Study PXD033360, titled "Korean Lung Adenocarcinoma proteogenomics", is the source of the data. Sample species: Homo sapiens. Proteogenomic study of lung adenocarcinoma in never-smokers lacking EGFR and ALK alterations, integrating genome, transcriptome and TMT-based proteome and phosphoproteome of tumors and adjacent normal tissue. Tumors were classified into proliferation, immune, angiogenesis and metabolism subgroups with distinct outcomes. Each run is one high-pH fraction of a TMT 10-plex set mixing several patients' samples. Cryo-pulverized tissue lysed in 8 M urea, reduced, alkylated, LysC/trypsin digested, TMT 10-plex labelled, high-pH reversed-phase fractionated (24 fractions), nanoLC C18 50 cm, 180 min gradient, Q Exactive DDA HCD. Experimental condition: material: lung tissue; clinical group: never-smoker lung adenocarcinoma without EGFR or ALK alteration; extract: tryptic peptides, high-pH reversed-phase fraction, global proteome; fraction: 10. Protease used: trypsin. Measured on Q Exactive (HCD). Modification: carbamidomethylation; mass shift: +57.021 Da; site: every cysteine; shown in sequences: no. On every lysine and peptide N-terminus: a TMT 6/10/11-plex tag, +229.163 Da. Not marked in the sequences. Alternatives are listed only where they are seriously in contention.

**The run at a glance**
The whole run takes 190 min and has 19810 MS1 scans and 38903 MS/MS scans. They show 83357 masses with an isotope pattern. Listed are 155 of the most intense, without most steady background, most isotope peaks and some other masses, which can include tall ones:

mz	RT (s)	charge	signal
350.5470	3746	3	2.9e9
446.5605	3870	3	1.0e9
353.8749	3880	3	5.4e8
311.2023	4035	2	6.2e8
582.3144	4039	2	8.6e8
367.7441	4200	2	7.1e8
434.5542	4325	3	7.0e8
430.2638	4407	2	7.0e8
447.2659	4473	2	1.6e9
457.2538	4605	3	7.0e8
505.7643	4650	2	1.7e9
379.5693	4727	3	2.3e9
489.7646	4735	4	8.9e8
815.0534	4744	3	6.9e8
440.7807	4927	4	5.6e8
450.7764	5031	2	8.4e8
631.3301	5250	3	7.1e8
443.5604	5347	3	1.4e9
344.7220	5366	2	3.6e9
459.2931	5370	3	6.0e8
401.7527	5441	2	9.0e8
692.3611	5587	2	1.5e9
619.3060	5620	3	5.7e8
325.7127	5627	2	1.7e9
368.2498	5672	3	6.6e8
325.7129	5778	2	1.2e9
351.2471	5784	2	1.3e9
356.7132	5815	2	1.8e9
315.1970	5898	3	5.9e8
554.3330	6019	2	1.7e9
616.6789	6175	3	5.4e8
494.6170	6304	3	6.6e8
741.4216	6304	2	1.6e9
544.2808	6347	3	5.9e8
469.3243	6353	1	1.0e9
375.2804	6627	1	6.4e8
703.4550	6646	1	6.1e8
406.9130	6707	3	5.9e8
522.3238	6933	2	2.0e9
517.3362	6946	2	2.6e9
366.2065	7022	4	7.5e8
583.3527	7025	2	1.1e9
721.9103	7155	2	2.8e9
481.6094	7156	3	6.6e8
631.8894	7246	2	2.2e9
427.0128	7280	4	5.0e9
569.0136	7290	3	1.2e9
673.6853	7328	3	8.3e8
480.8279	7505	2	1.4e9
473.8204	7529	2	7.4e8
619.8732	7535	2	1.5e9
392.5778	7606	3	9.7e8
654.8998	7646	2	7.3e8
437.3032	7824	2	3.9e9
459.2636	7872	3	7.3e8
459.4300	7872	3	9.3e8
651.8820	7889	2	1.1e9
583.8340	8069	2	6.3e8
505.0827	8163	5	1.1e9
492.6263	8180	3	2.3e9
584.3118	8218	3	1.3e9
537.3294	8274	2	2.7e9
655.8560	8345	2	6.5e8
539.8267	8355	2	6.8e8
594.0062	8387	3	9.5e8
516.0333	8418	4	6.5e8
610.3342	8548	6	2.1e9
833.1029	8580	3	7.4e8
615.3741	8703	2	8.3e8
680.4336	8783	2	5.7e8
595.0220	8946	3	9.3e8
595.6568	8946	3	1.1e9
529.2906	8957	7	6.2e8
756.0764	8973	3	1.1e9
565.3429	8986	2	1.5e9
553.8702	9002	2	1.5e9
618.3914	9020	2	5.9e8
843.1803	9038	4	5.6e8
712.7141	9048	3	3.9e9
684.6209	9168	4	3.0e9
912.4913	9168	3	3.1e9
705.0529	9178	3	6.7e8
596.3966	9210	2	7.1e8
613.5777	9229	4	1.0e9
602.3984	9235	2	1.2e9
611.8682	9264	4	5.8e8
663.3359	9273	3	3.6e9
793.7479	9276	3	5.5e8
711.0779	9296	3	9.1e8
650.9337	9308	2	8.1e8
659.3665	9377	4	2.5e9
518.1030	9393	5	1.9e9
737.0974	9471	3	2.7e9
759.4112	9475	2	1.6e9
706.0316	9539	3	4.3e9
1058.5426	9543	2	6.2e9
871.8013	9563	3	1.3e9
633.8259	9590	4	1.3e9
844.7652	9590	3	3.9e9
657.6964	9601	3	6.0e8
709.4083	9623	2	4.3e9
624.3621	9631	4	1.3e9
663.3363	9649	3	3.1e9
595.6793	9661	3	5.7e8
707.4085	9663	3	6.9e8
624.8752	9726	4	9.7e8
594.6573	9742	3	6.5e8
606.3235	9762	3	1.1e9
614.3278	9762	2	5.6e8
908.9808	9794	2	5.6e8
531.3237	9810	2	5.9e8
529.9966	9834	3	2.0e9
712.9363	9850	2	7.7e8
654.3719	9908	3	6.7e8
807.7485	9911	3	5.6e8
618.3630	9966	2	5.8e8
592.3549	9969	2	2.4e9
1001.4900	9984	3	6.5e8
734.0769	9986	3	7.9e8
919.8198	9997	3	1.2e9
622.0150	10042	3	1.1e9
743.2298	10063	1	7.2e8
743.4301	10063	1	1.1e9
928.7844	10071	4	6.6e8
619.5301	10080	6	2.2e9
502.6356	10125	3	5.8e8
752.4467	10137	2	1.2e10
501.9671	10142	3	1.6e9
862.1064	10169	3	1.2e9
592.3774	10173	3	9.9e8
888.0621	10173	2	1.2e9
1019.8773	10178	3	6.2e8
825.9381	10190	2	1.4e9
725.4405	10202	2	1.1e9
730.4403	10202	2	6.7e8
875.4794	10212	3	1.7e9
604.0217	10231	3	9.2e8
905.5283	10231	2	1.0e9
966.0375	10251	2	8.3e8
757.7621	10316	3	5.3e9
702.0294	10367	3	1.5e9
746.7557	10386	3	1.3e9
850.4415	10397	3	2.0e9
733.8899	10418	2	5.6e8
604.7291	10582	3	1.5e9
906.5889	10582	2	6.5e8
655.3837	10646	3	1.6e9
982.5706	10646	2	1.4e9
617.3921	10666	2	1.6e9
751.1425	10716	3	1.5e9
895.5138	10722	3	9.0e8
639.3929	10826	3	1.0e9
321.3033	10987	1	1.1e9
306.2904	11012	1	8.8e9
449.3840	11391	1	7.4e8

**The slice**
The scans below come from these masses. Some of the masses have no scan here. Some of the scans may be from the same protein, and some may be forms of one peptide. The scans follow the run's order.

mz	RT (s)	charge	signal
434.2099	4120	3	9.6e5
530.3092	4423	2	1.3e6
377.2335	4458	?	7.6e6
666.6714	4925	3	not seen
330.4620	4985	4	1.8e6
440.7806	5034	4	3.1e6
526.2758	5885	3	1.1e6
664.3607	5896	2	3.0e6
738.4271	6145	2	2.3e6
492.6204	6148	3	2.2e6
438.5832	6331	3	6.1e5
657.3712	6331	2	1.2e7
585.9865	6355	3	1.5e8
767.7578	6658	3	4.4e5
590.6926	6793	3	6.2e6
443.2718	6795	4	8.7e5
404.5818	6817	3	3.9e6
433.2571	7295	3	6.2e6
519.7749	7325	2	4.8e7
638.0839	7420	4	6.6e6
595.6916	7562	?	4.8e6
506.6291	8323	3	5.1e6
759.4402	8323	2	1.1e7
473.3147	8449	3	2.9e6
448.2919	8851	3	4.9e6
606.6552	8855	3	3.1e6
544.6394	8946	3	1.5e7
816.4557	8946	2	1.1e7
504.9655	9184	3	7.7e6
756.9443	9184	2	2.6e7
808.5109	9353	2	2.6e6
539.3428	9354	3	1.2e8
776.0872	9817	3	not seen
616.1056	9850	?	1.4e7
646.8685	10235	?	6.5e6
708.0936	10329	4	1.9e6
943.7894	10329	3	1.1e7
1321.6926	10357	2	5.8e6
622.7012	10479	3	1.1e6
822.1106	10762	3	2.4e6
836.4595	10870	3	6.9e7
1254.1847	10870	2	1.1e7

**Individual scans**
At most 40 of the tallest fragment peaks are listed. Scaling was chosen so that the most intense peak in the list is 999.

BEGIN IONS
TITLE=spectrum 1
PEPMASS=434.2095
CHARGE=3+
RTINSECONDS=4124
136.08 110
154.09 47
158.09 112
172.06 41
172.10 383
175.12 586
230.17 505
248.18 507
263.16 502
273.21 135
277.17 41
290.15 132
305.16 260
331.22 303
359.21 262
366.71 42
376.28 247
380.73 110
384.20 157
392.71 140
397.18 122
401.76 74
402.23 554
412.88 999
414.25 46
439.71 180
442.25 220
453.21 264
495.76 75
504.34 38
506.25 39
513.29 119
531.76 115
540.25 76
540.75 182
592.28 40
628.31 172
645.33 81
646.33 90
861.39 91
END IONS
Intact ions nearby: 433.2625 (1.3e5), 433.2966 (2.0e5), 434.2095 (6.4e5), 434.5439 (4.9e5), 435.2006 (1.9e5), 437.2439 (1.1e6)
Assignment: EM(ox)ADRYDR
Confidence in the match: 0.99
Source protein: CTP synthase 1 (CTPS1, P17812)
Assigned peaks:
| m/z | ion |
|---|---|
| 175.12 | y1 |
| 290.15 | y2 |
| 453.21 | y3 |
| 305.16 | y4++ |
| 359.21 | b1 |
| 506.25 | b2 |
| 158.09 | y1-NH3 |
| 592.28 | y4-NH3 |
| 442.25 | b2-CH4SO |
| 513.29 | b3-CH4SO |
| 628.31 | b4-CH4SO |
| 331.22 | a1 |
| 412.88 | precursor-CH4SO+++ |
| 136.08 | immonium Y |
| 230.17 | cleaved tag |

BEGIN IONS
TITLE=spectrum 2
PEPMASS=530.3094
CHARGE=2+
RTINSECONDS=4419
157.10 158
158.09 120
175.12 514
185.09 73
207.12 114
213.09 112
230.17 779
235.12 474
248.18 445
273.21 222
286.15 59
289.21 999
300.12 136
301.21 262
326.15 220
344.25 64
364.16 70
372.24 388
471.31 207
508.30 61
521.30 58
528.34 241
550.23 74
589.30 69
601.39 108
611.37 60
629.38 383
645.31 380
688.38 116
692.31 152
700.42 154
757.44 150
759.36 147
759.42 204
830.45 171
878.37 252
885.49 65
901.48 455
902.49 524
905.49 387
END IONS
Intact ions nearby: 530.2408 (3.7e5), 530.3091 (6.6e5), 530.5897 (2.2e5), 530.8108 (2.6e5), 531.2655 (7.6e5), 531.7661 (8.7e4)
Assignment: AAVGTAGQR
Confidence in the match: 0.99
Source protein: Alpha-aminoadipic semialdehyde dehydrogenase (ALDH7A1, P49419)
Assigned peaks:
| m/z | ion |
|---|---|
| 175.12 | y1 |
| 589.30 | y6 |
| 688.38 | y7 |
| 759.42 | y8 |
| 301.21 | b1 |
| 372.24 | b2 |
| 471.31 | b3 |
| 528.34 | b4 |
| 629.38 | b5 |
| 700.42 | b6 |
| 757.44 | b7 |
| 158.09 | y1-NH3 |
| 286.15 | y2-NH3 |
| 611.37 | b5-H2O |
| 273.21 | a1 |
| 344.25 | a2 |
| 601.39 | a5 |
| 521.30 | precursor-H2O++ |
| 230.17 | cleaved tag |

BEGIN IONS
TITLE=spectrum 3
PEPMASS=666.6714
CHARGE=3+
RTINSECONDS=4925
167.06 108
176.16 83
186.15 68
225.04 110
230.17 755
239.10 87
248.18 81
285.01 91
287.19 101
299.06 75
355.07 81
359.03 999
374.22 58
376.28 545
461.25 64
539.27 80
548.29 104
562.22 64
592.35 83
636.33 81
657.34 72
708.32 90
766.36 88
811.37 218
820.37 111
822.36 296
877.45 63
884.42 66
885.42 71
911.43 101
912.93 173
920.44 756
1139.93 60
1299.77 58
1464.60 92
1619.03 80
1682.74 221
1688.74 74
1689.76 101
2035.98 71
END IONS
Assignment: GSSSCNVRPACTDK at M+1
Confidence in the match: 0.99
Source protein: Endosome/lysosome-associated apoptosis and autophagy regulator 1 (ELAPOR1, Q6UXG2)
Assigned peaks:
| m/z | ion |
|---|---|
| 376.28 | y1 |
| 592.35 | y3 |
| 287.19 | b1 |
| 374.22 | b2 |
| 461.25 | b3 |
| 548.29 | b4 |
| 708.32 | b5 |
| 822.36 | b6 |
| 539.27 | b8++ |
| 811.37 | b13++ |
| 230.17 | cleaved tag |

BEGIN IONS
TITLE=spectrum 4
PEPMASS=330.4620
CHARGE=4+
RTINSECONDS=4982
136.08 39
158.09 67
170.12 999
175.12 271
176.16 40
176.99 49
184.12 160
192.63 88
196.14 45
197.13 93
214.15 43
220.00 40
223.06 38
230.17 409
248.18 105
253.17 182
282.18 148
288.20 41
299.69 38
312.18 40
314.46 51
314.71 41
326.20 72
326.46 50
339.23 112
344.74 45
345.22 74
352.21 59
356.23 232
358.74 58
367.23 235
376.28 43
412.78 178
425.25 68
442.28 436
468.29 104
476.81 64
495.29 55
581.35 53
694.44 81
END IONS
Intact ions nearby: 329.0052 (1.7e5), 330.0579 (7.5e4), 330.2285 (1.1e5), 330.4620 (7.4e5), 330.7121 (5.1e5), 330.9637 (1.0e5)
Assignment: HQILRPGLR
Confidence in the match: 0.99
Source protein: rRNA methyltransferase 2, mitochondrial (MRM2, Q9UI43)
Assigned peaks:
| m/z | ion |
|---|---|
| 175.12 | y1 |
| 288.20 | y2 |
| 345.22 | y3 |
| 442.28 | y4 |
| 299.69 | y5++ |
| 356.23 | y6++ |
| 412.78 | y7++ |
| 476.81 | y8++ |
| 367.23 | b1 |
| 184.12 | b1++ |
| 495.29 | b2 |
| 158.09 | y1-NH3 |
| 425.25 | y4-NH3 |
| 581.35 | y5-NH3 |
| 694.44 | y6-NH3 |
| 468.29 | y8-NH3++ |
| 339.23 | a1 |
| 326.20 | precursor-NH3++++ |
| 230.17 | cleaved tag |
| 326.46 | precursor-NH3++++ 13C |

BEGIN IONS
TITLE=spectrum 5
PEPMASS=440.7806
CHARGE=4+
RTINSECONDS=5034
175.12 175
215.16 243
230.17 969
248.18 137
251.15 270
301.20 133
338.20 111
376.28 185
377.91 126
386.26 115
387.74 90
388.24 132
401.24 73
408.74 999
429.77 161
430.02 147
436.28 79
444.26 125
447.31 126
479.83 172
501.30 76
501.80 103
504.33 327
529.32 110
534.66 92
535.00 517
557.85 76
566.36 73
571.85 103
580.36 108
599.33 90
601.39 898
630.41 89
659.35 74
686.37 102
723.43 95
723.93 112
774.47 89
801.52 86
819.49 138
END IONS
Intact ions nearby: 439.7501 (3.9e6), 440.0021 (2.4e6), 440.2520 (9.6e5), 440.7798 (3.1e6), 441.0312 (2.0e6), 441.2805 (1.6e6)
Assignment: RDTTVKPGAK
Confidence in the match: 0.99
Source protein: Anterior gradient protein 2 homolog (AGR2, O95994)
Assigned peaks:
| m/z | ion |
|---|---|
| 376.28 | y1 |
| 447.31 | y2 |
| 504.33 | y3 |
| 601.39 | y4 |
| 301.20 | y4++ |
| 479.83 | y5++ |
| 630.41 | y8++ |
| 501.30 | b2 |
| 251.15 | b2++ |
| 580.36 | b6++ |
| 686.37 | b4-NH3 |
| 571.85 | b6-NH3++ |
| 436.28 | precursor-H2O++++ |
| 230.17 | cleaved tag |

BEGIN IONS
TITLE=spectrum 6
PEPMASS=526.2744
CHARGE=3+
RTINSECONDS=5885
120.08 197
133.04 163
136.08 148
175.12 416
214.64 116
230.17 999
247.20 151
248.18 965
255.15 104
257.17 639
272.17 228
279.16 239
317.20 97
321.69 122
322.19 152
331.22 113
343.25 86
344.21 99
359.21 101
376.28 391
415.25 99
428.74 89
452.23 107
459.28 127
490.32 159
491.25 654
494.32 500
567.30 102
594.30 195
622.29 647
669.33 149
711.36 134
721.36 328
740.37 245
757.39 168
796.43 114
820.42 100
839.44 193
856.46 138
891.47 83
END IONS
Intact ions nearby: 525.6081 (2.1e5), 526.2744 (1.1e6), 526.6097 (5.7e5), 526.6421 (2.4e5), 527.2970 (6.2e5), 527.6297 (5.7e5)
Assignment: TCMVVAEERPR
Confidence in the match: 0.99
Source protein: Disco-interacting protein 2 homolog A (DIP2A, Q14689)
Assigned peaks:
| m/z | ion |
|---|---|
| 175.12 | y1 |
| 272.17 | y2 |
| 214.64 | y3++ |
| 279.16 | y4++ |
| 757.39 | y6 |
| 856.46 | y7 |
| 428.74 | y7++ |
| 331.22 | b1 |
| 491.25 | b2 |
| 622.29 | b3 |
| 721.36 | b4 |
| 820.42 | b5 |
| 891.47 | b6 |
| 255.15 | y2-NH3 |
| 669.33 | y5-NH3 |
| 740.37 | y6-NH3 |
| 839.44 | y7-NH3 |
| 594.30 | a3 |
| 133.04 | immonium C(cam) |
| 230.17 | cleaved tag |

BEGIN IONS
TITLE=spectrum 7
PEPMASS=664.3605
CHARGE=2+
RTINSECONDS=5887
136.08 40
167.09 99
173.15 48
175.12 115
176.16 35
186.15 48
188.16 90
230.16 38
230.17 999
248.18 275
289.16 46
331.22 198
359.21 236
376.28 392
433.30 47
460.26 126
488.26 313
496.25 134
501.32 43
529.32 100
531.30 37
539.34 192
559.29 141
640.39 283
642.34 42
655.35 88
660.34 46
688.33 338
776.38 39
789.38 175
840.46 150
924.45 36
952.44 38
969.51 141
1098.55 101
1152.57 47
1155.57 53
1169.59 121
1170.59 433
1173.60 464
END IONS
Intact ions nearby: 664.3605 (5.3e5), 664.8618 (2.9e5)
Assignment: EEAETYK
Confidence in the match: 0.99
Source protein: von Willebrand factor A domain-containing protein 8 (VWA8, A3KMH1)
Assigned peaks:
| m/z | ion |
|---|---|
| 376.28 | y1 |
| 539.34 | y2 |
| 640.39 | y3 |
| 840.46 | y5 |
| 969.51 | y6 |
| 359.21 | b1 |
| 488.26 | b2 |
| 559.29 | b3 |
| 688.33 | b4 |
| 789.38 | b5 |
| 952.44 | b6 |
| 331.22 | a1 |
| 460.26 | a2 |
| 531.30 | a3 |
| 660.34 | a4 |
| 924.45 | a6 |
| 655.35 | precursor-H2O++ |
| 136.08 | immonium Y |
| 230.17 | cleaved tag |

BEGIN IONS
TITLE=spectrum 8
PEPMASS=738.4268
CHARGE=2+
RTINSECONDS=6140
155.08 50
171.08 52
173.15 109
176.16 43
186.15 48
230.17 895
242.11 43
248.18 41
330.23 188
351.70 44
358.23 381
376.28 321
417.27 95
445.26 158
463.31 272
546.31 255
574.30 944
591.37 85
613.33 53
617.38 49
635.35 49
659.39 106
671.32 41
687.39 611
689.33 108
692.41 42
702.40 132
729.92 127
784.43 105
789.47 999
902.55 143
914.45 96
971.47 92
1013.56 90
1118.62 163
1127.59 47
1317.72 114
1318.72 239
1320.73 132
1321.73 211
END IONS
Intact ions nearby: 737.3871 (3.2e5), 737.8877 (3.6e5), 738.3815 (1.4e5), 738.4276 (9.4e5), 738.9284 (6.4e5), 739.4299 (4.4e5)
Assignment: QSELPTQSK
Confidence in the match: 0.99
Source protein: CCR4-NOT transcription complex subunit 11 (CNOT11, Q9UKZ1)
Assigned peaks:
| m/z | ion |
|---|---|
| 376.28 | y1 |
| 463.31 | y2 |
| 591.37 | y3 |
| 692.41 | y4 |
| 789.47 | y5 |
| 902.55 | y6 |
| 1118.62 | y8 |
| 358.23 | b1 |
| 445.26 | b2 |
| 574.30 | b3 |
| 687.39 | b4 |
| 784.43 | b5 |
| 330.23 | a1 |
| 417.27 | a2 |
| 546.31 | a3 |
| 659.39 | a4 |
| 729.92 | precursor-NH3++ |
| 230.17 | cleaved tag |

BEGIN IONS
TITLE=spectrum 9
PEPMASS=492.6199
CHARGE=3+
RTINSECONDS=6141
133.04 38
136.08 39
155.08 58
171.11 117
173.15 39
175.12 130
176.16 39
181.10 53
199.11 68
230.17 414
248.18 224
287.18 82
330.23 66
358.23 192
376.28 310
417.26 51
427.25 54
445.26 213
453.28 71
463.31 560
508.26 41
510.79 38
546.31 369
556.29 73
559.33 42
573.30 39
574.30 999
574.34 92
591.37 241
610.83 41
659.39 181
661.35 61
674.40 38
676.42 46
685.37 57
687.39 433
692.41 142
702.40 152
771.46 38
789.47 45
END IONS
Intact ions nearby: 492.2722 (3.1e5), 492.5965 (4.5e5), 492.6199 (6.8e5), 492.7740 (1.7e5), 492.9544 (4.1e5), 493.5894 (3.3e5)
Same neutral mass as scan 8, in a different charge state and at about the same time. Shared peaks include that scan's b2, b3, b4, y1, y2, y3, y4 and y5.
Assignment: QSELPTQSK
Confidence in the match: 0.99
Source protein: CCR4-NOT transcription complex subunit 11 (CNOT11, Q9UKZ1)
Assigned peaks:
| m/z | ion |
|---|---|
| 376.28 | y1 |
| 463.31 | y2 |
| 591.37 | y3 |
| 692.41 | y4 |
| 789.47 | y5 |
| 358.23 | b1 |
| 445.26 | b2 |
| 574.30 | b3 |
| 687.39 | b4 |
| 574.34 | y3-NH3 |
| 287.18 | y3-H2O++ |
| 674.40 | y4-H2O |
| 771.46 | y5-H2O |
| 427.25 | b2-H2O |
| 556.29 | b3-H2O |
| 330.23 | a1 |
| 417.26 | a2 |
| 546.31 | a3 |
| 659.39 | a4 |
| 171.11 | int PT-CO |
| 181.10 | int PT-H2O |
| 199.11 | int PT |
| 230.17 | cleaved tag |

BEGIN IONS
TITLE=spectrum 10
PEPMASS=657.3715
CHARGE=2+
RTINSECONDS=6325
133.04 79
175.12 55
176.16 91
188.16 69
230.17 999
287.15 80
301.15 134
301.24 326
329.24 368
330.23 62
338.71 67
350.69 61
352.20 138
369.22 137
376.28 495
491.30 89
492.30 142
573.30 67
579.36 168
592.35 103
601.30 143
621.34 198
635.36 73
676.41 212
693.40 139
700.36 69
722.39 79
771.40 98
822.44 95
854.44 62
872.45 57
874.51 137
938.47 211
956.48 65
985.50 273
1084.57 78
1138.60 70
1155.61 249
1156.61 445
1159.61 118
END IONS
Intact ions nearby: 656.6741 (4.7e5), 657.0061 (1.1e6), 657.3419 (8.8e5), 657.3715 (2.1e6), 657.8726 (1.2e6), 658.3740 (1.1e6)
Assignment: VYETTDK
Confidence in the match: 0.99
Source protein: Anterior gradient protein 2 homolog (AGR2, O95994)
Assigned peaks:
| m/z | ion |
|---|---|
| 376.28 | y1 |
| 491.30 | y2 |
| 592.35 | y3 |
| 693.40 | y4 |
| 822.44 | y5 |
| 985.50 | y6 |
| 329.24 | b1 |
| 492.30 | b2 |
| 621.34 | b3 |
| 722.39 | b4 |
| 938.47 | b6 |
| 301.24 | a1 |
| 230.17 | cleaved tag |

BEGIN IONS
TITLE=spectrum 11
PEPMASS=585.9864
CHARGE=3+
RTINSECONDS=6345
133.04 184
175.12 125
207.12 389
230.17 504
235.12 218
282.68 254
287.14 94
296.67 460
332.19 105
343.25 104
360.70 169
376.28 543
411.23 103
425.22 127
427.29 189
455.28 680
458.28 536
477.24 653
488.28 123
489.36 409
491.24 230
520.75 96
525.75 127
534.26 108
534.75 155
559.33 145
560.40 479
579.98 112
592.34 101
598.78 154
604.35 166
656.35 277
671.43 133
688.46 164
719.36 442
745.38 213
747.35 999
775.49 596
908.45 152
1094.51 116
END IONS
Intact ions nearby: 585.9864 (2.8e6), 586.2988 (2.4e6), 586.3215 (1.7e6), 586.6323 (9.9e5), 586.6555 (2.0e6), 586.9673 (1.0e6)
Assignment: LDECPHSQALK
Confidence in the match: 0.99
Source protein: Anterior gradient protein 2 homolog (AGR2, O95994)
Assigned peaks:
| m/z | ion |
|---|---|
| 376.28 | y1 |
| 489.36 | y2 |
| 560.40 | y3 |
| 688.46 | y4 |
| 775.49 | y5 |
| 343.25 | b1 |
| 458.28 | b2 |
| 747.35 | b4 |
| 491.24 | b6++ |
| 534.75 | b7++ |
| 598.78 | b8++ |
| 671.43 | y4-NH3 |
| 525.75 | b7-H2O++ |
| 559.33 | a3 |
| 719.36 | a4 |
| 579.98 | precursor-H2O+++ |
| 207.12 | int PH-CO |
| 235.12 | int PH |
| 287.14 | int SQA |
| 133.04 | immonium C(cam) |
| 230.17 | cleaved tag |

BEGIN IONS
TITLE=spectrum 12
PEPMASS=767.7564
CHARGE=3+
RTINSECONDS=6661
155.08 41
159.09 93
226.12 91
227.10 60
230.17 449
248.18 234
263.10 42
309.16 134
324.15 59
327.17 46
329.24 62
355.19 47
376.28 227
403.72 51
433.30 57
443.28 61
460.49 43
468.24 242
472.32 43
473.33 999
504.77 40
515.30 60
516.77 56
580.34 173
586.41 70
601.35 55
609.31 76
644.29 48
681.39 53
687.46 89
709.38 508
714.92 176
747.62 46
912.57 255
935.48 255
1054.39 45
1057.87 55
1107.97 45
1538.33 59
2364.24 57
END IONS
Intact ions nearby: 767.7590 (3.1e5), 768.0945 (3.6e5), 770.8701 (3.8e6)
Assignment: VNHEPEPAGGATPGATLPK
Confidence in the match: 0.99
Source protein: Myc box-dependent-interacting protein 1 (BIN1, O00499)
Assigned peaks:
| m/z | ion |
|---|---|
| 376.28 | y1 |
| 473.33 | y2 |
| 586.41 | y3 |
| 687.46 | y4 |
| 912.57 | y7 |
| 329.24 | b1 |
| 443.28 | b2 |
| 580.34 | b3 |
| 709.38 | b4 |
| 355.19 | b4++ |
| 403.72 | b5++ |
| 935.48 | b6 |
| 468.24 | b6++ |
| 516.77 | b7++ |
| 609.31 | b10++ |
| 155.08 | int PG |
| 226.12 | int PAG |
| 227.10 | int EP |
| 324.15 | int PEP |
| 327.17 | int GATP |
| 230.17 | cleaved tag |

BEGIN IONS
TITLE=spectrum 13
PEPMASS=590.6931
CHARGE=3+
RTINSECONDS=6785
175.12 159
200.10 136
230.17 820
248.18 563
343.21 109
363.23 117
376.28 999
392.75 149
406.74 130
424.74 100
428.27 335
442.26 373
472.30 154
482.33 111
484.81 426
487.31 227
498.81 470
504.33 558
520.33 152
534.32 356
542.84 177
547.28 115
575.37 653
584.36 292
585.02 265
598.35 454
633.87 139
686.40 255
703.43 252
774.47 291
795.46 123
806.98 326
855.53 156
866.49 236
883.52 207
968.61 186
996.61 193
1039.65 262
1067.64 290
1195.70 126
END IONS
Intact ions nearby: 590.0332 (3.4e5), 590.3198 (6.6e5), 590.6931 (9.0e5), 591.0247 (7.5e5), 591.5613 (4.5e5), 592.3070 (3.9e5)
Assignment: LRPESALAQAQK
Confidence in the match: 0.99
Source protein: Mitochondrial import receptor subunit TOM70 (TOMM70, O94826)
Assigned peaks:
| m/z | ion |
|---|---|
| 376.28 | y1 |
| 504.33 | y2 |
| 575.37 | y3 |
| 703.43 | y4 |
| 774.47 | y5 |
| 363.23 | b4++ |
| 406.74 | b5++ |
| 883.52 | b6 |
| 442.26 | b6++ |
| 996.61 | b7 |
| 498.81 | b7++ |
| 1067.64 | b8 |
| 534.32 | b8++ |
| 1195.70 | b9 |
| 598.35 | b9++ |
| 633.87 | b10++ |
| 487.31 | y2-NH3 |
| 686.40 | y4-NH3 |
| 482.33 | b2-NH3 |
| 795.46 | b5-NH3 |
| 866.49 | b6-NH3 |
| 855.53 | a6 |
| 968.61 | a7 |
| 1039.65 | a8 |
| 585.02 | precursor-NH3+++ |
| 200.10 | int AQ |
| 230.17 | cleaved tag |

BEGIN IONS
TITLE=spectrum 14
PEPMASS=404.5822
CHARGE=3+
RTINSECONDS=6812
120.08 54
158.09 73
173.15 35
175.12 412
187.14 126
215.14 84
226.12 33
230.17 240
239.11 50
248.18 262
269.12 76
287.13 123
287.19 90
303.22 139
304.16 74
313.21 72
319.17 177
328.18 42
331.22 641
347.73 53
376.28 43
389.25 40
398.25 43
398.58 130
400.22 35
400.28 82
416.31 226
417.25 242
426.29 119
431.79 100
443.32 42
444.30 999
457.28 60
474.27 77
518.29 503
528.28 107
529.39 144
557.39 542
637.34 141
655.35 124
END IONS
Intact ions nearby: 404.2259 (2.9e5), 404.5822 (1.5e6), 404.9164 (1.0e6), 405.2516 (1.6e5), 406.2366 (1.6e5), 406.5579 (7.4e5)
Assignment: TLLHTLER
Confidence in the match: 0.99
Source protein: Acetyl-CoA acetyltransferase, cytosolic (ACAT2, Q9BWD1)
Assigned peaks:
| m/z | ion |
|---|---|
| 175.12 | y1 |
| 304.16 | y2 |
| 417.25 | y3 |
| 518.29 | y4 |
| 655.35 | y5 |
| 328.18 | y5++ |
| 331.22 | b1 |
| 444.30 | b2 |
| 557.39 | b3 |
| 347.73 | b4++ |
| 398.25 | b5++ |
| 158.09 | y1-NH3 |
| 287.13 | y2-NH3 |
| 400.22 | y3-NH3 |
| 637.34 | y5-H2O |
| 319.17 | y5-H2O++ |
| 426.29 | b2-H2O |
| 389.25 | b5-H2O++ |
| 303.22 | a1 |
| 416.31 | a2 |
| 529.39 | a3 |
| 398.58 | precursor-H2O+++ |
| 187.14 | int TL-CO |
| 215.14 | int TL |
| 239.11 | int HT |
| 230.17 | cleaved tag |

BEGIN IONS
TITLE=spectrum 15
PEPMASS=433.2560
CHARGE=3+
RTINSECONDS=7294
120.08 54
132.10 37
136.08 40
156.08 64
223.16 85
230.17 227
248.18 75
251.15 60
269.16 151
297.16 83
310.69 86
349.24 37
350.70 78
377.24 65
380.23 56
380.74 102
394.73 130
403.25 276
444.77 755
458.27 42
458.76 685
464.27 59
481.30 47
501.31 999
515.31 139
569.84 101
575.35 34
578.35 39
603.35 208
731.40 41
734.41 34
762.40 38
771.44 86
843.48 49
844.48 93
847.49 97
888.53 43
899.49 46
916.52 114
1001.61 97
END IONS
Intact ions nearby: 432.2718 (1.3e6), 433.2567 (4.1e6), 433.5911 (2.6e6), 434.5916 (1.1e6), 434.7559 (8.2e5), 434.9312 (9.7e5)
Assignment: FSRPAQLHI
Confidence in the match: 0.99
Source protein: Ubiquitin-like modifier-activating enzyme 1 (UBA1, P22314)
Assigned peaks:
| m/z | ion |
|---|---|
| 132.10 | y1 |
| 269.16 | y2 |
| 377.24 | b1 |
| 464.27 | b2 |
| 310.69 | b3++ |
| 394.73 | b5++ |
| 916.52 | b6 |
| 458.76 | b6++ |
| 515.31 | b7++ |
| 251.15 | y2-H2O |
| 603.35 | b3-NH3 |
| 350.70 | b4-NH3++ |
| 771.44 | b5-NH3 |
| 899.49 | b6-NH3 |
| 349.24 | a1 |
| 888.53 | a6 |
| 297.16 | int PAQ |
| 120.08 | immonium F |
| 230.17 | cleaved tag |

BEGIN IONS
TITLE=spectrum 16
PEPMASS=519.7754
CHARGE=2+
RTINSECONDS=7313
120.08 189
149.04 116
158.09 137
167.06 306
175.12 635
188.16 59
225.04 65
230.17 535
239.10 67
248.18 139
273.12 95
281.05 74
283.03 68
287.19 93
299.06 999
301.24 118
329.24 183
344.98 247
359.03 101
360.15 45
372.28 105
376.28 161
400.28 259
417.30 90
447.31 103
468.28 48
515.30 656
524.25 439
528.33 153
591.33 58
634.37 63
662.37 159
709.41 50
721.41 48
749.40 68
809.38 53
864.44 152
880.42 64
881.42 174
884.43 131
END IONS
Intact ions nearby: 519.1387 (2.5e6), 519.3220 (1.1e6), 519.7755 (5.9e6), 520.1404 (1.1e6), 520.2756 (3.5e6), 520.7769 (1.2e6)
Assignment: GLDFSDR
Confidence in the match: 0.99
Source protein: Dynactin subunit 2 (DCTN2, Q13561)
Assigned peaks:
| m/z | ion |
|---|---|
| 175.12 | y1 |
| 524.25 | y4 |
| 287.19 | b1 |
| 400.28 | b2 |
| 515.30 | b3 |
| 662.37 | b4 |
| 749.40 | b5 |
| 864.44 | b6 |
| 158.09 | y1-NH3 |
| 273.12 | y2-NH3 |
| 360.15 | y3-NH3 |
| 372.28 | a2 |
| 721.41 | a5 |
| 120.08 | immonium F |
| 230.17 | cleaved tag |

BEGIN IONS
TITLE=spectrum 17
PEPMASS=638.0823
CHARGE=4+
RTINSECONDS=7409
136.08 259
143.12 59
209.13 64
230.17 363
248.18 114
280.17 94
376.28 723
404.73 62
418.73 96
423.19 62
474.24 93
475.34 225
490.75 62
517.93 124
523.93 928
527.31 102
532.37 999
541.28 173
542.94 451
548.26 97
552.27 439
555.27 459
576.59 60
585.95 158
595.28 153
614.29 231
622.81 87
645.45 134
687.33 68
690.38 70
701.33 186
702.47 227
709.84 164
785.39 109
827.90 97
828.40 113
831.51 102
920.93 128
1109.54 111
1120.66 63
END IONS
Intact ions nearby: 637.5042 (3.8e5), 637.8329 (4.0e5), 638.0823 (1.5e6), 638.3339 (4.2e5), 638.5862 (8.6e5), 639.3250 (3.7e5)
Assignment: RTGYESGEYEM(ox)LGEGLGVK
Confidence in the match: 0.99
Source protein: Dynactin subunit 2 (DCTN2, Q13561)
Assigned peaks:
| m/z | ion |
|---|---|
| 376.28 | y1 |
| 475.34 | y2 |
| 532.37 | y3 |
| 645.45 | y4 |
| 702.47 | y5 |
| 831.51 | y6 |
| 418.73 | b5++ |
| 490.75 | b7++ |
| 1109.54 | b8 |
| 555.27 | b8++ |
| 701.33 | b10++ |
| 527.31 | b3-NH3 |
| 690.38 | b4-NH3 |
| 136.08 | immonium Y |
| 230.17 | cleaved tag |

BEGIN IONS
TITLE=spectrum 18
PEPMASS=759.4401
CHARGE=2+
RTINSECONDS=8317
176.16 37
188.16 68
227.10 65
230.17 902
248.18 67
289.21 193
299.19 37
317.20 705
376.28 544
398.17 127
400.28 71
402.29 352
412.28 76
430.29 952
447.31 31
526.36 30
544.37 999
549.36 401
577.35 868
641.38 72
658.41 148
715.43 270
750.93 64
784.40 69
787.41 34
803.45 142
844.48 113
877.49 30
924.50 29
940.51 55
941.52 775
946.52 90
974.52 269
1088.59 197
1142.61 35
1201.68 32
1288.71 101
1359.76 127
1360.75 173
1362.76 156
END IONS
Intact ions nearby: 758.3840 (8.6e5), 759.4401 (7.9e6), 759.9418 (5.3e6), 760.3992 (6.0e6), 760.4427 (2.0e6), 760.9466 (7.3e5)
Assignment: SLFPEGNPAK
Confidence in the match: 0.99
Source protein: Unconventional myosin-Ib (MYO1B, O43795)
Assigned peaks:
| m/z | ion |
|---|---|
| 376.28 | y1 |
| 447.31 | y2 |
| 544.37 | y3 |
| 658.41 | y4 |
| 715.43 | y5 |
| 844.48 | y6 |
| 941.52 | y7 |
| 1088.59 | y8 |
| 1201.68 | y9 |
| 317.20 | b1 |
| 430.29 | b2 |
| 577.35 | b3 |
| 803.45 | b5 |
| 974.52 | b7 |
| 1142.61 | b9 |
| 526.36 | y3-H2O |
| 641.38 | y4-NH3 |
| 924.50 | y7-NH3 |
| 412.28 | b2-H2O |
| 289.21 | a1 |
| 402.29 | a2 |
| 549.36 | a3 |
| 946.52 | a7 |
| 750.93 | precursor-NH3++ |
| 227.10 | int PE |
| 398.17 | int PEGN |
| 230.17 | cleaved tag |

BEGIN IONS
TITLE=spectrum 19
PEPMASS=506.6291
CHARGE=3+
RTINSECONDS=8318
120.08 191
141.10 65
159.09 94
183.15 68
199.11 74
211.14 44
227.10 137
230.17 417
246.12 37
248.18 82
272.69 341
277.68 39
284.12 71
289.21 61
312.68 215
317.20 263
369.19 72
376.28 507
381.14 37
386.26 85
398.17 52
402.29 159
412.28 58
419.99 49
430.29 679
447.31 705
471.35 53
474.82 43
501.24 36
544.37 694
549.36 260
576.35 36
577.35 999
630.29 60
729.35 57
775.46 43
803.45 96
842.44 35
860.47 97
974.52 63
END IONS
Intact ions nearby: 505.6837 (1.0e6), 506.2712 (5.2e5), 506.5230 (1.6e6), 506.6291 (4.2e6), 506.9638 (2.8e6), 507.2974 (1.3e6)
The same neutral mass as scan 18, in a different charge state and at about the same time. Shared peaks include that scan's b1, b2, b3, b5, b7, y1, y2 and y3.
Assignment: SLFPEGNPAK
Confidence in the match: 0.99
Source protein: Unconventional myosin-Ib (MYO1B, O43795)
Assigned peaks:
| m/z | ion |
|---|---|
| 376.28 | y1 |
| 447.31 | y2 |
| 544.37 | y3 |
| 272.69 | y3++ |
| 317.20 | b1 |
| 430.29 | b2 |
| 577.35 | b3 |
| 803.45 | b5 |
| 860.47 | b6 |
| 974.52 | b7 |
| 412.28 | b2-H2O |
| 289.21 | a1 |
| 402.29 | a2 |
| 549.36 | a3 |
| 775.46 | a5 |
| 199.11 | int PE-CO |
| 227.10 | int PE |
| 284.12 | int PEG |
| 398.17 | int PEGN |
| 120.08 | immonium F |
| 230.17 | cleaved tag |

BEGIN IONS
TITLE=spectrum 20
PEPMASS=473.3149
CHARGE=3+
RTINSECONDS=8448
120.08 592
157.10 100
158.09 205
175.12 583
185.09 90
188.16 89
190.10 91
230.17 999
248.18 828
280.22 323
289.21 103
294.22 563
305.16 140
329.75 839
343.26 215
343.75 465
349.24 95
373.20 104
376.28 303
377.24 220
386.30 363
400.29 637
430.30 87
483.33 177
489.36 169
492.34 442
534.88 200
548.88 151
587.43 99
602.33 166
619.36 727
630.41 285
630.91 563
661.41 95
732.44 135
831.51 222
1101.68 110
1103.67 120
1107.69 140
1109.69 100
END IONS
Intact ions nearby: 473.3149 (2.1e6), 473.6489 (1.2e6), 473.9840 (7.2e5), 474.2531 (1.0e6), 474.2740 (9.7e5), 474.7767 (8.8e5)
Assignment: KVIPSLFR
Confidence in the match: 0.99
Source protein: Inactive ubiquitin thioesterase OTULINL (OTULINL, Q9NUU6)
Assigned peaks:
| m/z | ion |
|---|---|
| 175.12 | y1 |
| 619.36 | y5 |
| 732.44 | y6 |
| 831.51 | y7 |
| 587.43 | b1 |
| 294.22 | b1++ |
| 343.75 | b2++ |
| 400.29 | b3++ |
| 492.34 | b5++ |
| 548.88 | b6++ |
| 158.09 | y1-NH3 |
| 305.16 | y2-NH3 |
| 602.33 | y5-NH3 |
| 483.33 | b5-H2O++ |
| 157.10 | int PS-CO |
| 185.09 | int PS |
| 120.08 | immonium F |
| 230.17 | cleaved tag |

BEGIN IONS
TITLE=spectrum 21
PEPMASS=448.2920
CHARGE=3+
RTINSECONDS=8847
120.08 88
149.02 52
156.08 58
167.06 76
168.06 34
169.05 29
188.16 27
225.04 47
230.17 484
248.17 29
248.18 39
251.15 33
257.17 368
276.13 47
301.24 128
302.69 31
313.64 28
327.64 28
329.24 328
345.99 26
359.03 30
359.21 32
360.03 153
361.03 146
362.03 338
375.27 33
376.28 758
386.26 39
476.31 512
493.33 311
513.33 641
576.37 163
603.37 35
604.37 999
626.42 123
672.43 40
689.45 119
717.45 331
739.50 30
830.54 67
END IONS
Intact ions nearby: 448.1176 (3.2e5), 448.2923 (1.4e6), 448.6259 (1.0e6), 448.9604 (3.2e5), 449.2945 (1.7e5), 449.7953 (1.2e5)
Assignment: VFQLIHK
Confidence in the match: 0.85
Next best: VFQLLHK (prob. 0.10)
Source protein: Vacuolar protein sorting-associated protein 41 homolog (VPS41, P49754) (or a close relative)
Assigned peaks for the first candidate:
| m/z | ion |
|---|---|
| 376.28 | y1 |
| 513.33 | y2 |
| 257.17 | y2++ |
| 626.42 | y3 |
| 739.50 | y4 |
| 329.24 | b1 |
| 476.31 | b2 |
| 604.37 | b3 |
| 717.45 | b4 |
| 830.54 | b5 |
| 301.24 | a1 |
| 576.37 | a3 |
| 689.45 | a4 |
| 251.15 | int IH |
| 276.13 | int FQ |
| 120.08 | immonium F |
| 230.17 | cleaved tag |

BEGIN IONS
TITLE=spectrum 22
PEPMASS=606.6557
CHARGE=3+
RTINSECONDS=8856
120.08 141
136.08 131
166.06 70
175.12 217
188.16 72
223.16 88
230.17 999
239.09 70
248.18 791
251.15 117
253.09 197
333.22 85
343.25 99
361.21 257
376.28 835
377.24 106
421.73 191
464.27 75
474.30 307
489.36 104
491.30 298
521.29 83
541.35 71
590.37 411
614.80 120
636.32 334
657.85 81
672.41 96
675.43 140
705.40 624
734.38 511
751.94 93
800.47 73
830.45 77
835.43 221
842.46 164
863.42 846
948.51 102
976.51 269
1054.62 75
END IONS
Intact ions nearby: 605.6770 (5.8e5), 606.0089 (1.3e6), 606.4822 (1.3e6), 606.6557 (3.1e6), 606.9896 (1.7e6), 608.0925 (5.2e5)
Assignment: MIMEELHDVDK
Confidence in the match: 0.99
Source protein: Vacuolar protein sorting-associated protein 41 homolog (VPS41, P49754)
Assigned peaks:
| m/z | ion |
|---|---|
| 376.28 | y1 |
| 491.30 | y2 |
| 590.37 | y3 |
| 705.40 | y4 |
| 842.46 | y5 |
| 421.73 | y5++ |
| 361.21 | b1 |
| 474.30 | b2 |
| 734.38 | b4 |
| 863.42 | b5 |
| 976.51 | b6 |
| 614.80 | b8++ |
| 333.22 | a1 |
| 835.43 | a5 |
| 948.51 | a6 |
| 223.16 | int LH-CO |
| 251.15 | int LH |
| 253.09 | int HD |
| 230.17 | cleaved tag |

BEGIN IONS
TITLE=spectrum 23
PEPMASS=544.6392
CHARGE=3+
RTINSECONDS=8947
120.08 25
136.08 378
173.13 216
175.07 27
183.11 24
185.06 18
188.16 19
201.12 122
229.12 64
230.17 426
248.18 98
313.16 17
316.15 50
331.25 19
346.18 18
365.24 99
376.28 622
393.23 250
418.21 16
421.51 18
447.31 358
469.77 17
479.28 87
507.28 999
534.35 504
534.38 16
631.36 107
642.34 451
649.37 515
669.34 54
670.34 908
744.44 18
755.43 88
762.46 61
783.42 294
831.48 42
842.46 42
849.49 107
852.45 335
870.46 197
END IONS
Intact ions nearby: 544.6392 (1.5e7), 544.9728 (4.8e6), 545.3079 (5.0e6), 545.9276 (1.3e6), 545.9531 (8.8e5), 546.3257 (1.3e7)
Assignment: YNYLSLDSAK
Confidence in the match: 0.99
Source protein: Unconventional myosin-Ib (MYO1B, O43795)
Assigned peaks:
| m/z | ion |
|---|---|
| 376.28 | y1 |
| 447.31 | y2 |
| 534.35 | y3 |
| 649.37 | y4 |
| 762.46 | y5 |
| 849.49 | y6 |
| 393.23 | b1 |
| 507.28 | b2 |
| 670.34 | b3 |
| 783.42 | b4 |
| 870.46 | b5 |
| 631.36 | y4-H2O |
| 744.44 | y5-H2O |
| 831.48 | y6-H2O |
| 852.45 | b5-H2O |
| 365.24 | a1 |
| 479.28 | a2 |
| 642.34 | a3 |
| 755.43 | a4 |
| 842.46 | a5 |
| 173.13 | int LS-CO |
| 183.11 | int LS-H2O |
| 201.12 | int LS |
| 229.12 | int LD |
| 316.15 | int SLD |
| 136.08 | immonium Y |
| 230.17 | cleaved tag |

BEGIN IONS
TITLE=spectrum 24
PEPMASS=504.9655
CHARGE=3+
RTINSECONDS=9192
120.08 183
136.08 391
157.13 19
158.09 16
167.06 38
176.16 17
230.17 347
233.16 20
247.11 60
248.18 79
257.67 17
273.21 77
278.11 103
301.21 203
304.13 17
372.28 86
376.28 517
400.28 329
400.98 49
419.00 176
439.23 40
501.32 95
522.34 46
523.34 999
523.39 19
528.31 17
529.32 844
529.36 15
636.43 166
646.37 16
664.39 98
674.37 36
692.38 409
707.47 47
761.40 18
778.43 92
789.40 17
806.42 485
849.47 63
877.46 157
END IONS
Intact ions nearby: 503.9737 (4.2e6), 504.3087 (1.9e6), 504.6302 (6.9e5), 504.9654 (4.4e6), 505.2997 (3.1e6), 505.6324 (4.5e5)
Assignment: AVEYNALFK
Confidence in the match: 0.99
Source protein: AP-1 complex subunit gamma-1 (AP1G1, O43747)
Assigned peaks:
| m/z | ion |
|---|---|
| 376.28 | y1 |
| 523.34 | y2 |
| 636.43 | y3 |
| 707.47 | y4 |
| 301.21 | b1 |
| 400.28 | b2 |
| 529.32 | b3 |
| 692.38 | b4 |
| 806.42 | b5 |
| 877.46 | b6 |
| 674.37 | b4-H2O |
| 789.40 | b5-NH3 |
| 273.21 | a1 |
| 372.28 | a2 |
| 501.32 | a3 |
| 664.39 | a4 |
| 778.43 | a5 |
| 849.47 | a6 |
| 278.11 | int YN |
| 120.08 | immonium F |
| 136.08 | immonium Y |
| 230.17 | cleaved tag |

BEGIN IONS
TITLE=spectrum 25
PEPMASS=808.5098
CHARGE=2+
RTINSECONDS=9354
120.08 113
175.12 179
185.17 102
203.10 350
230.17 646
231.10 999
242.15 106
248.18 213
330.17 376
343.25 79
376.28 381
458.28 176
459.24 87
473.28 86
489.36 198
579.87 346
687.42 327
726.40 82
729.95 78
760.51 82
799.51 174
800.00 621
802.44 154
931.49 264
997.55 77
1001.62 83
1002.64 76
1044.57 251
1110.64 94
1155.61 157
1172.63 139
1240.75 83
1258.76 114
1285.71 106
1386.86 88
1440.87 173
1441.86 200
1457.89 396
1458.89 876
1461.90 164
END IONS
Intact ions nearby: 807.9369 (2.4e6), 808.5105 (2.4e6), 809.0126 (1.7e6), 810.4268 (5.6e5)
Assignment: IDREISAILK
Confidence in the match: 0.99
Source protein: Carboxymethylenebutenolidase homolog (CMBL, Q96DG6)
Assigned peaks:
| m/z | ion |
|---|---|
| 376.28 | y1 |
| 489.36 | y2 |
| 760.51 | y5 |
| 1002.64 | y7 |
| 579.87 | y8++ |
| 343.25 | b1 |
| 458.28 | b2 |
| 1240.75 | b9 |
| 726.40 | b4-NH3 |
| 997.55 | b7-NH3 |
| 1110.64 | b8-NH3 |
| 799.51 | precursor-H2O++ |
| 800.00 | precursor-NH3++ |
| 330.17 | int EIS |
| 230.17 | cleaved tag |

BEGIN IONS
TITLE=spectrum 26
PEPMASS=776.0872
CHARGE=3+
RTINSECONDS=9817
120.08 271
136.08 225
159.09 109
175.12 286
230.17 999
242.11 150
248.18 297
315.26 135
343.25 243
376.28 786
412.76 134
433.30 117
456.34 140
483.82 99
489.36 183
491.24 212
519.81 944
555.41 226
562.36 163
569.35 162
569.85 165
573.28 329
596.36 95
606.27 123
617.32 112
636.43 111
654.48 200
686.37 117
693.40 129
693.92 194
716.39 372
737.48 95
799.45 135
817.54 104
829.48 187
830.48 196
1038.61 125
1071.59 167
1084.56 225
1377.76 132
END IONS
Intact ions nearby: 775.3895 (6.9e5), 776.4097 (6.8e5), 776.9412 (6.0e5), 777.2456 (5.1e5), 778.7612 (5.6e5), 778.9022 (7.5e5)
Assignment: NNDLLYRDLSQAMWK at M+1
Confidence in the match: 0.99
Source protein: Unconventional myosin-Ib (MYO1B, O43795)
Assigned peaks:
| m/z | ion |
|---|---|
| 376.28 | y1 |
| 562.36 | y2 |
| 693.40 | y3 |
| 573.28 | b3 |
| 686.37 | b4 |
| 799.45 | b5 |
| 617.32 | b8++ |
| 136.08 | immonium Y |
| 159.09 | immonium W |
| 230.17 | cleaved tag |

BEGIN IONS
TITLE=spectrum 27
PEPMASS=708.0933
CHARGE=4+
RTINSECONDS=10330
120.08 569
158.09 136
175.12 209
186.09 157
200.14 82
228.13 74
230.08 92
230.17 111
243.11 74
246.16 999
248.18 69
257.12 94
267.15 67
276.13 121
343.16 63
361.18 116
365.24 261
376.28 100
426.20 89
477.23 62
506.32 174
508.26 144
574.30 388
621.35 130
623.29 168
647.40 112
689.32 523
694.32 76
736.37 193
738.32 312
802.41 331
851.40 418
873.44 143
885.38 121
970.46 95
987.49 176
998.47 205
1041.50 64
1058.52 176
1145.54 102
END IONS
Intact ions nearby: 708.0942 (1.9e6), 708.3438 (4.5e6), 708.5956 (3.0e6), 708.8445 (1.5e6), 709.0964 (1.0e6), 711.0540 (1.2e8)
Assignment: IYDDDFFQNLDGVANALDNVDAR
Confidence in the match: 0.99
Source protein: Ubiquitin-like modifier-activating enzyme 1 (UBA1, P22314)
Assigned peaks:
| m/z | ion |
|---|---|
| 175.12 | y1 |
| 246.16 | y2 |
| 361.18 | y3 |
| 574.30 | y5 |
| 689.32 | y6 |
| 802.41 | y7 |
| 873.44 | y8 |
| 987.49 | y9 |
| 1058.52 | y10 |
| 506.32 | b2 |
| 621.35 | b3 |
| 736.37 | b4 |
| 851.40 | b5 |
| 998.47 | b6 |
| 1145.54 | b7 |
| 158.09 | y1-NH3 |
| 970.46 | y9-NH3 |
| 1041.50 | y10-NH3 |
| 186.09 | int AN |
| 200.14 | int NL-CO |
| 228.13 | int NL |
| 230.08 | int DN |
| 243.11 | int QN |
| 257.12 | int ANA |
| 276.13 | int FQ |
| 343.16 | int NLD |
| 120.08 | immonium F |
| 230.17 | cleaved tag |

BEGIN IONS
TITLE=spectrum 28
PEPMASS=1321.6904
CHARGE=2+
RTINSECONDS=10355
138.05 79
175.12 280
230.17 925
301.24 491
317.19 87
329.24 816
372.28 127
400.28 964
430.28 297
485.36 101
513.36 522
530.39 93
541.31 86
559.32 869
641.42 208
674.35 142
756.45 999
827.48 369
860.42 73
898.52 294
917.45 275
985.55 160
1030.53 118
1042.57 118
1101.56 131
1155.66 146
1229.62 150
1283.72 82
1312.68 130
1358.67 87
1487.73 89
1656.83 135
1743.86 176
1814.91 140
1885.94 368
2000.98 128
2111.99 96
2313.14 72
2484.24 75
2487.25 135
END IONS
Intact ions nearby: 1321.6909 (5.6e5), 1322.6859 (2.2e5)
Assignment: VALQDAASGLQEQALGWDELAAR at M+1
Confidence in the match: 0.99
Source protein: Multimerin-2 (MMRN2, Q9H8L6)
Assigned peaks:
| m/z | ion |
|---|---|
| 175.12 | y1 |
| 317.19 | y3 |
| 430.28 | y4 |
| 559.32 | y5 |
| 674.35 | y6 |
| 860.42 | y7 |
| 917.45 | y8 |
| 1030.53 | y9 |
| 1101.56 | y10 |
| 1229.62 | y11 |
| 1358.67 | y12 |
| 1656.83 | y15 |
| 1743.86 | y16 |
| 1814.91 | y17 |
| 1885.94 | y18 |
| 2000.98 | y19 |
| 2313.14 | y22 |
| 329.24 | b1 |
| 400.28 | b2 |
| 513.36 | b3 |
| 641.42 | b4 |
| 756.45 | b5 |
| 827.48 | b6 |
| 898.52 | b7 |
| 985.55 | b8 |
| 1042.57 | b9 |
| 1155.66 | b10 |
| 1283.72 | b11 |
| 541.31 | y5-H2O |
| 2111.99 | y20-NH3 |
| 301.24 | a1 |
| 372.28 | a2 |
| 485.36 | a3 |
| 1312.68 | precursor-NH3++ |
| 230.17 | cleaved tag |

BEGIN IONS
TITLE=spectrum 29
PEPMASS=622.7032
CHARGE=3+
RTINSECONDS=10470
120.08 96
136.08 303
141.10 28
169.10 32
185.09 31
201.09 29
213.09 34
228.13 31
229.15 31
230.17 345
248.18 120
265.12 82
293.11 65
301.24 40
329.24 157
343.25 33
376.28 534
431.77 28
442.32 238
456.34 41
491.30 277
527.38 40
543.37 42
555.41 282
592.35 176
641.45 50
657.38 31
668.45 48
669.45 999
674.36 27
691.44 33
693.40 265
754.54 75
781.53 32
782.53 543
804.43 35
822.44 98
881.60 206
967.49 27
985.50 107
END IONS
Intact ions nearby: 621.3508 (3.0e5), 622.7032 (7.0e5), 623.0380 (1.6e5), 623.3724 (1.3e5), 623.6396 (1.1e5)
Relative to scan 10, the neutral mass is about 552.36 Da heavier. Shared peaks include scan 10's b1, y1, y2, y3, y4, y5 and y6.
Assignment: VLLNLVYETTDK
Confidence in the match: 0.99
Source protein: Anterior gradient protein 2 homolog (AGR2, O95994)
Assigned peaks:
| m/z | ion |
|---|---|
| 376.28 | y1 |
| 491.30 | y2 |
| 592.35 | y3 |
| 693.40 | y4 |
| 822.44 | y5 |
| 985.50 | y6 |
| 329.24 | b1 |
| 442.32 | b2 |
| 555.41 | b3 |
| 669.45 | b4 |
| 782.53 | b5 |
| 881.60 | b6 |
| 804.43 | y5-H2O |
| 967.49 | y6-H2O |
| 301.24 | a1 |
| 641.45 | a4 |
| 754.54 | a5 |
| 228.13 | int LN |
| 265.12 | int YE-CO |
| 293.11 | int YE |
| 136.08 | immonium Y |
| 230.17 | cleaved tag |

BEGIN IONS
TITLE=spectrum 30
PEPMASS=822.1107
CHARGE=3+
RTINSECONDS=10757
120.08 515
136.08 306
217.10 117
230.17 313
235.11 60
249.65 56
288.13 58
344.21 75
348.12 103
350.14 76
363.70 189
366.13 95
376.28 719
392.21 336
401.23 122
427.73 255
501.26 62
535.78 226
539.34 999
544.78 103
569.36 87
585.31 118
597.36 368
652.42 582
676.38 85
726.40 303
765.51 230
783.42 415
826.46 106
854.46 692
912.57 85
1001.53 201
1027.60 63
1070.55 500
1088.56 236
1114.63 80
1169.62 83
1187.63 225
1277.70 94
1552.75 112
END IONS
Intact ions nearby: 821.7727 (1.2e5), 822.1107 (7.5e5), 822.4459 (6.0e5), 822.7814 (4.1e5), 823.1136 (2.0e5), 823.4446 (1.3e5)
Assignment: NGPVEGAFSVYSDFLLYK
Confidence in the match: 0.99
Source protein: Cathepsin B (CTSB, P07858)
Assigned peaks:
| m/z | ion |
|---|---|
| 376.28 | y1 |
| 539.34 | y2 |
| 652.42 | y3 |
| 765.51 | y4 |
| 912.57 | y5 |
| 1027.60 | y6 |
| 1114.63 | y7 |
| 1277.70 | y8 |
| 344.21 | b1 |
| 401.23 | b2 |
| 597.36 | b4 |
| 726.40 | b5 |
| 783.42 | b6 |
| 854.46 | b7 |
| 1001.53 | b8 |
| 1088.56 | b9 |
| 1187.63 | b10 |
| 1552.75 | b13 |
| 1070.55 | b9-H2O |
| 1169.62 | b10-H2O |
| 569.36 | a4 |
| 826.46 | a7 |
| 217.10 | int FS-H2O |
| 235.11 | int FS |
| 348.12 | int YSD-H2O |
| 350.14 | int SDF |
| 366.13 | int YSD |
| 120.08 | immonium F |
| 136.08 | immonium Y |
| 230.17 | cleaved tag |

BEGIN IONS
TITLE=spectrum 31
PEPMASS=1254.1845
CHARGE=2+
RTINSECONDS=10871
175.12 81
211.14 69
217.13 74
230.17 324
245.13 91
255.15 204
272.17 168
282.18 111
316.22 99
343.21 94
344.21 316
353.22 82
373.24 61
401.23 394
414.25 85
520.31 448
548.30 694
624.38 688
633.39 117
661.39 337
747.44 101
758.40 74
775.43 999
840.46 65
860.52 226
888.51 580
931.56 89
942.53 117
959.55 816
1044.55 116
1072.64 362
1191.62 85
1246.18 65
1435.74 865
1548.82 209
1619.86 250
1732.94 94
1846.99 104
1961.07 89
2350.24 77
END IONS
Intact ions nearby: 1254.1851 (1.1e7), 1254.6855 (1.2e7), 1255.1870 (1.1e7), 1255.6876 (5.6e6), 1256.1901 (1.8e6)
Assignment: NGFLNLALPFFGFSEPLAAPR
Confidence in the match: 0.99
Source protein: Ubiquitin-like modifier-activating enzyme 1 (UBA1, P22314)
Assigned peaks:
| m/z | ion |
|---|---|
| 175.12 | y1 |
| 272.17 | y2 |
| 343.21 | y3 |
| 414.25 | y4 |
| 624.38 | y6 |
| 840.46 | y8 |
| 1044.55 | y10 |
| 1191.62 | y11 |
| 1435.74 | y13 |
| 1548.82 | y14 |
| 1619.86 | y15 |
| 1732.94 | y16 |
| 1846.99 | y17 |
| 344.21 | b1 |
| 401.23 | b2 |
| 548.30 | b3 |
| 661.39 | b4 |
| 775.43 | b5 |
| 888.51 | b6 |
| 959.55 | b7 |
| 1072.64 | b8 |
| 255.15 | y2-NH3 |
| 758.40 | b5-NH3 |
| 942.53 | b7-NH3 |
| 316.22 | a1 |
| 373.24 | a2 |
| 520.31 | a3 |
| 633.39 | a4 |
| 747.44 | a5 |
| 860.52 | a6 |
| 931.56 | a7 |
| 211.14 | int LP |
| 217.13 | int PF-CO |
| 245.13 | int PF |
| 282.18 | int ALP |
| 353.22 | int PLAA |
| 230.17 | cleaved tag |

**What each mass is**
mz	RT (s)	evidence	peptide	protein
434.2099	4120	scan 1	EM(ox)ADRYDR	CTPS1
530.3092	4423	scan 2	AAVGTAGQR	ALDH7A1
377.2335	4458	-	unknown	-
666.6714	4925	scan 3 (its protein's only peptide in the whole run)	GSSSCNVRPACTDK at M+1	ELAPOR1 (rests on one peptide)
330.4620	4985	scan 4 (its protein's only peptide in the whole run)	HQILRPGLR	MRM2 (rests on one peptide)
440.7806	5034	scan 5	RDTTVKPGAK	AGR2
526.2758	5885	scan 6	TCMVVAEERPR	DIP2A
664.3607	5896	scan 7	EEAETYK	VWA8
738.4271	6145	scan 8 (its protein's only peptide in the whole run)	QSELPTQSK	CNOT11 (rests on one peptide)
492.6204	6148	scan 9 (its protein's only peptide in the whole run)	QSELPTQSK	CNOT11 (rests on one peptide)
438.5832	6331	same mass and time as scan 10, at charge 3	VYETTDK	AGR2
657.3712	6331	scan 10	VYETTDK	AGR2
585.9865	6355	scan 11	LDECPHSQALK	AGR2
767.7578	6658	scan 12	VNHEPEPAGGATPGATLPK	BIN1
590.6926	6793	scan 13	LRPESALAQAQK	TOMM70
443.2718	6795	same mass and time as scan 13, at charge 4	LRPESALAQAQK	TOMM70
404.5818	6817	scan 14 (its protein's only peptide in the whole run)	TLLHTLER	ACAT2 (rests on one peptide)
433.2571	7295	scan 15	FSRPAQLHI	UBA1
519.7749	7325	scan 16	GLDFSDR	DCTN2
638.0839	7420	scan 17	RTGYESGEYEM(ox)LGEGLGVK	DCTN2
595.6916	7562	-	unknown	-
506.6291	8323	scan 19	SLFPEGNPAK	MYO1B
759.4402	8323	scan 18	SLFPEGNPAK	MYO1B
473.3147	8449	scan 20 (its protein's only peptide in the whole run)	KVIPSLFR	OTULINL (rests on one peptide)
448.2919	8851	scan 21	VFQLIHK	VPS41 (or a close relative)
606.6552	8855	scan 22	MIMEELHDVDK	VPS41
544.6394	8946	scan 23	YNYLSLDSAK	MYO1B
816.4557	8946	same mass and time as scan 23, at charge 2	YNYLSLDSAK	MYO1B
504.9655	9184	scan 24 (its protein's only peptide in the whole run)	AVEYNALFK	AP1G1 (rests on one peptide)
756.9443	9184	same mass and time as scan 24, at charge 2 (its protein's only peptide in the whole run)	AVEYNALFK	AP1G1 (rests on one peptide)
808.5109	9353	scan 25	IDREISAILK	CMBL
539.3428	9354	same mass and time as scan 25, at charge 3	IDREISAILK	CMBL
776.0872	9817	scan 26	NNDLLYRDLSQAMWK at M+1	MYO1B
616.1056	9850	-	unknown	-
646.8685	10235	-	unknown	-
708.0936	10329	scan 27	IYDDDFFQNLDGVANALDNVDAR	UBA1
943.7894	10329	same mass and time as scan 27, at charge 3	IYDDDFFQNLDGVANALDNVDAR	UBA1
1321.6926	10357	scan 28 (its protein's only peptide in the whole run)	VALQDAASGLQEQALGWDELAAR at M+1	MMRN2 (rests on one peptide)
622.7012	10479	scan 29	VLLNLVYETTDK	AGR2
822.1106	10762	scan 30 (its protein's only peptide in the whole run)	NGPVEGAFSVYSDFLLYK	CTSB (rests on one peptide)
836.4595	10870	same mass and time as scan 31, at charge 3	NGFLNLALPFFGFSEPLAAPR	UBA1
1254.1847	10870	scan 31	NGFLNLALPFFGFSEPLAAPR	UBA1

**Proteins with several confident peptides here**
- Scans 5, 10, 11 and 29: 4 peptides of Anterior gradient protein 2 homolog (AGR2, O95994). These scans cover residues 21-30, 78-88 and 105-116 of its 175 residues.
- Scans 15, 27 and 31: 3 peptides of Ubiquitin-like modifier-activating enzyme 1 (UBA1, P22314). These scans cover residues 323-331, 559-581 and 924-944 of its 1058 residues.
- Scans 16 and 17: 2 peptides of Dynactin subunit 2 (DCTN2, Q13561). These scans cover residues 66-72 and 78-96 of its 401 residues.
- Scans 18, 19, 23 and 26: 3 peptides of Unconventional myosin-Ib (MYO1B, O43795). These scans cover residues 232-241, 530-544 and 552-561 of its 1136 residues.
- Scans 21 and 22: 2 peptides of Vacuolar protein sorting-associated protein 41 homolog (VPS41, P49754). These scans cover residues 539-545 and 672-682 of its 854 residues. 1 of the peptides could also come from a close relative.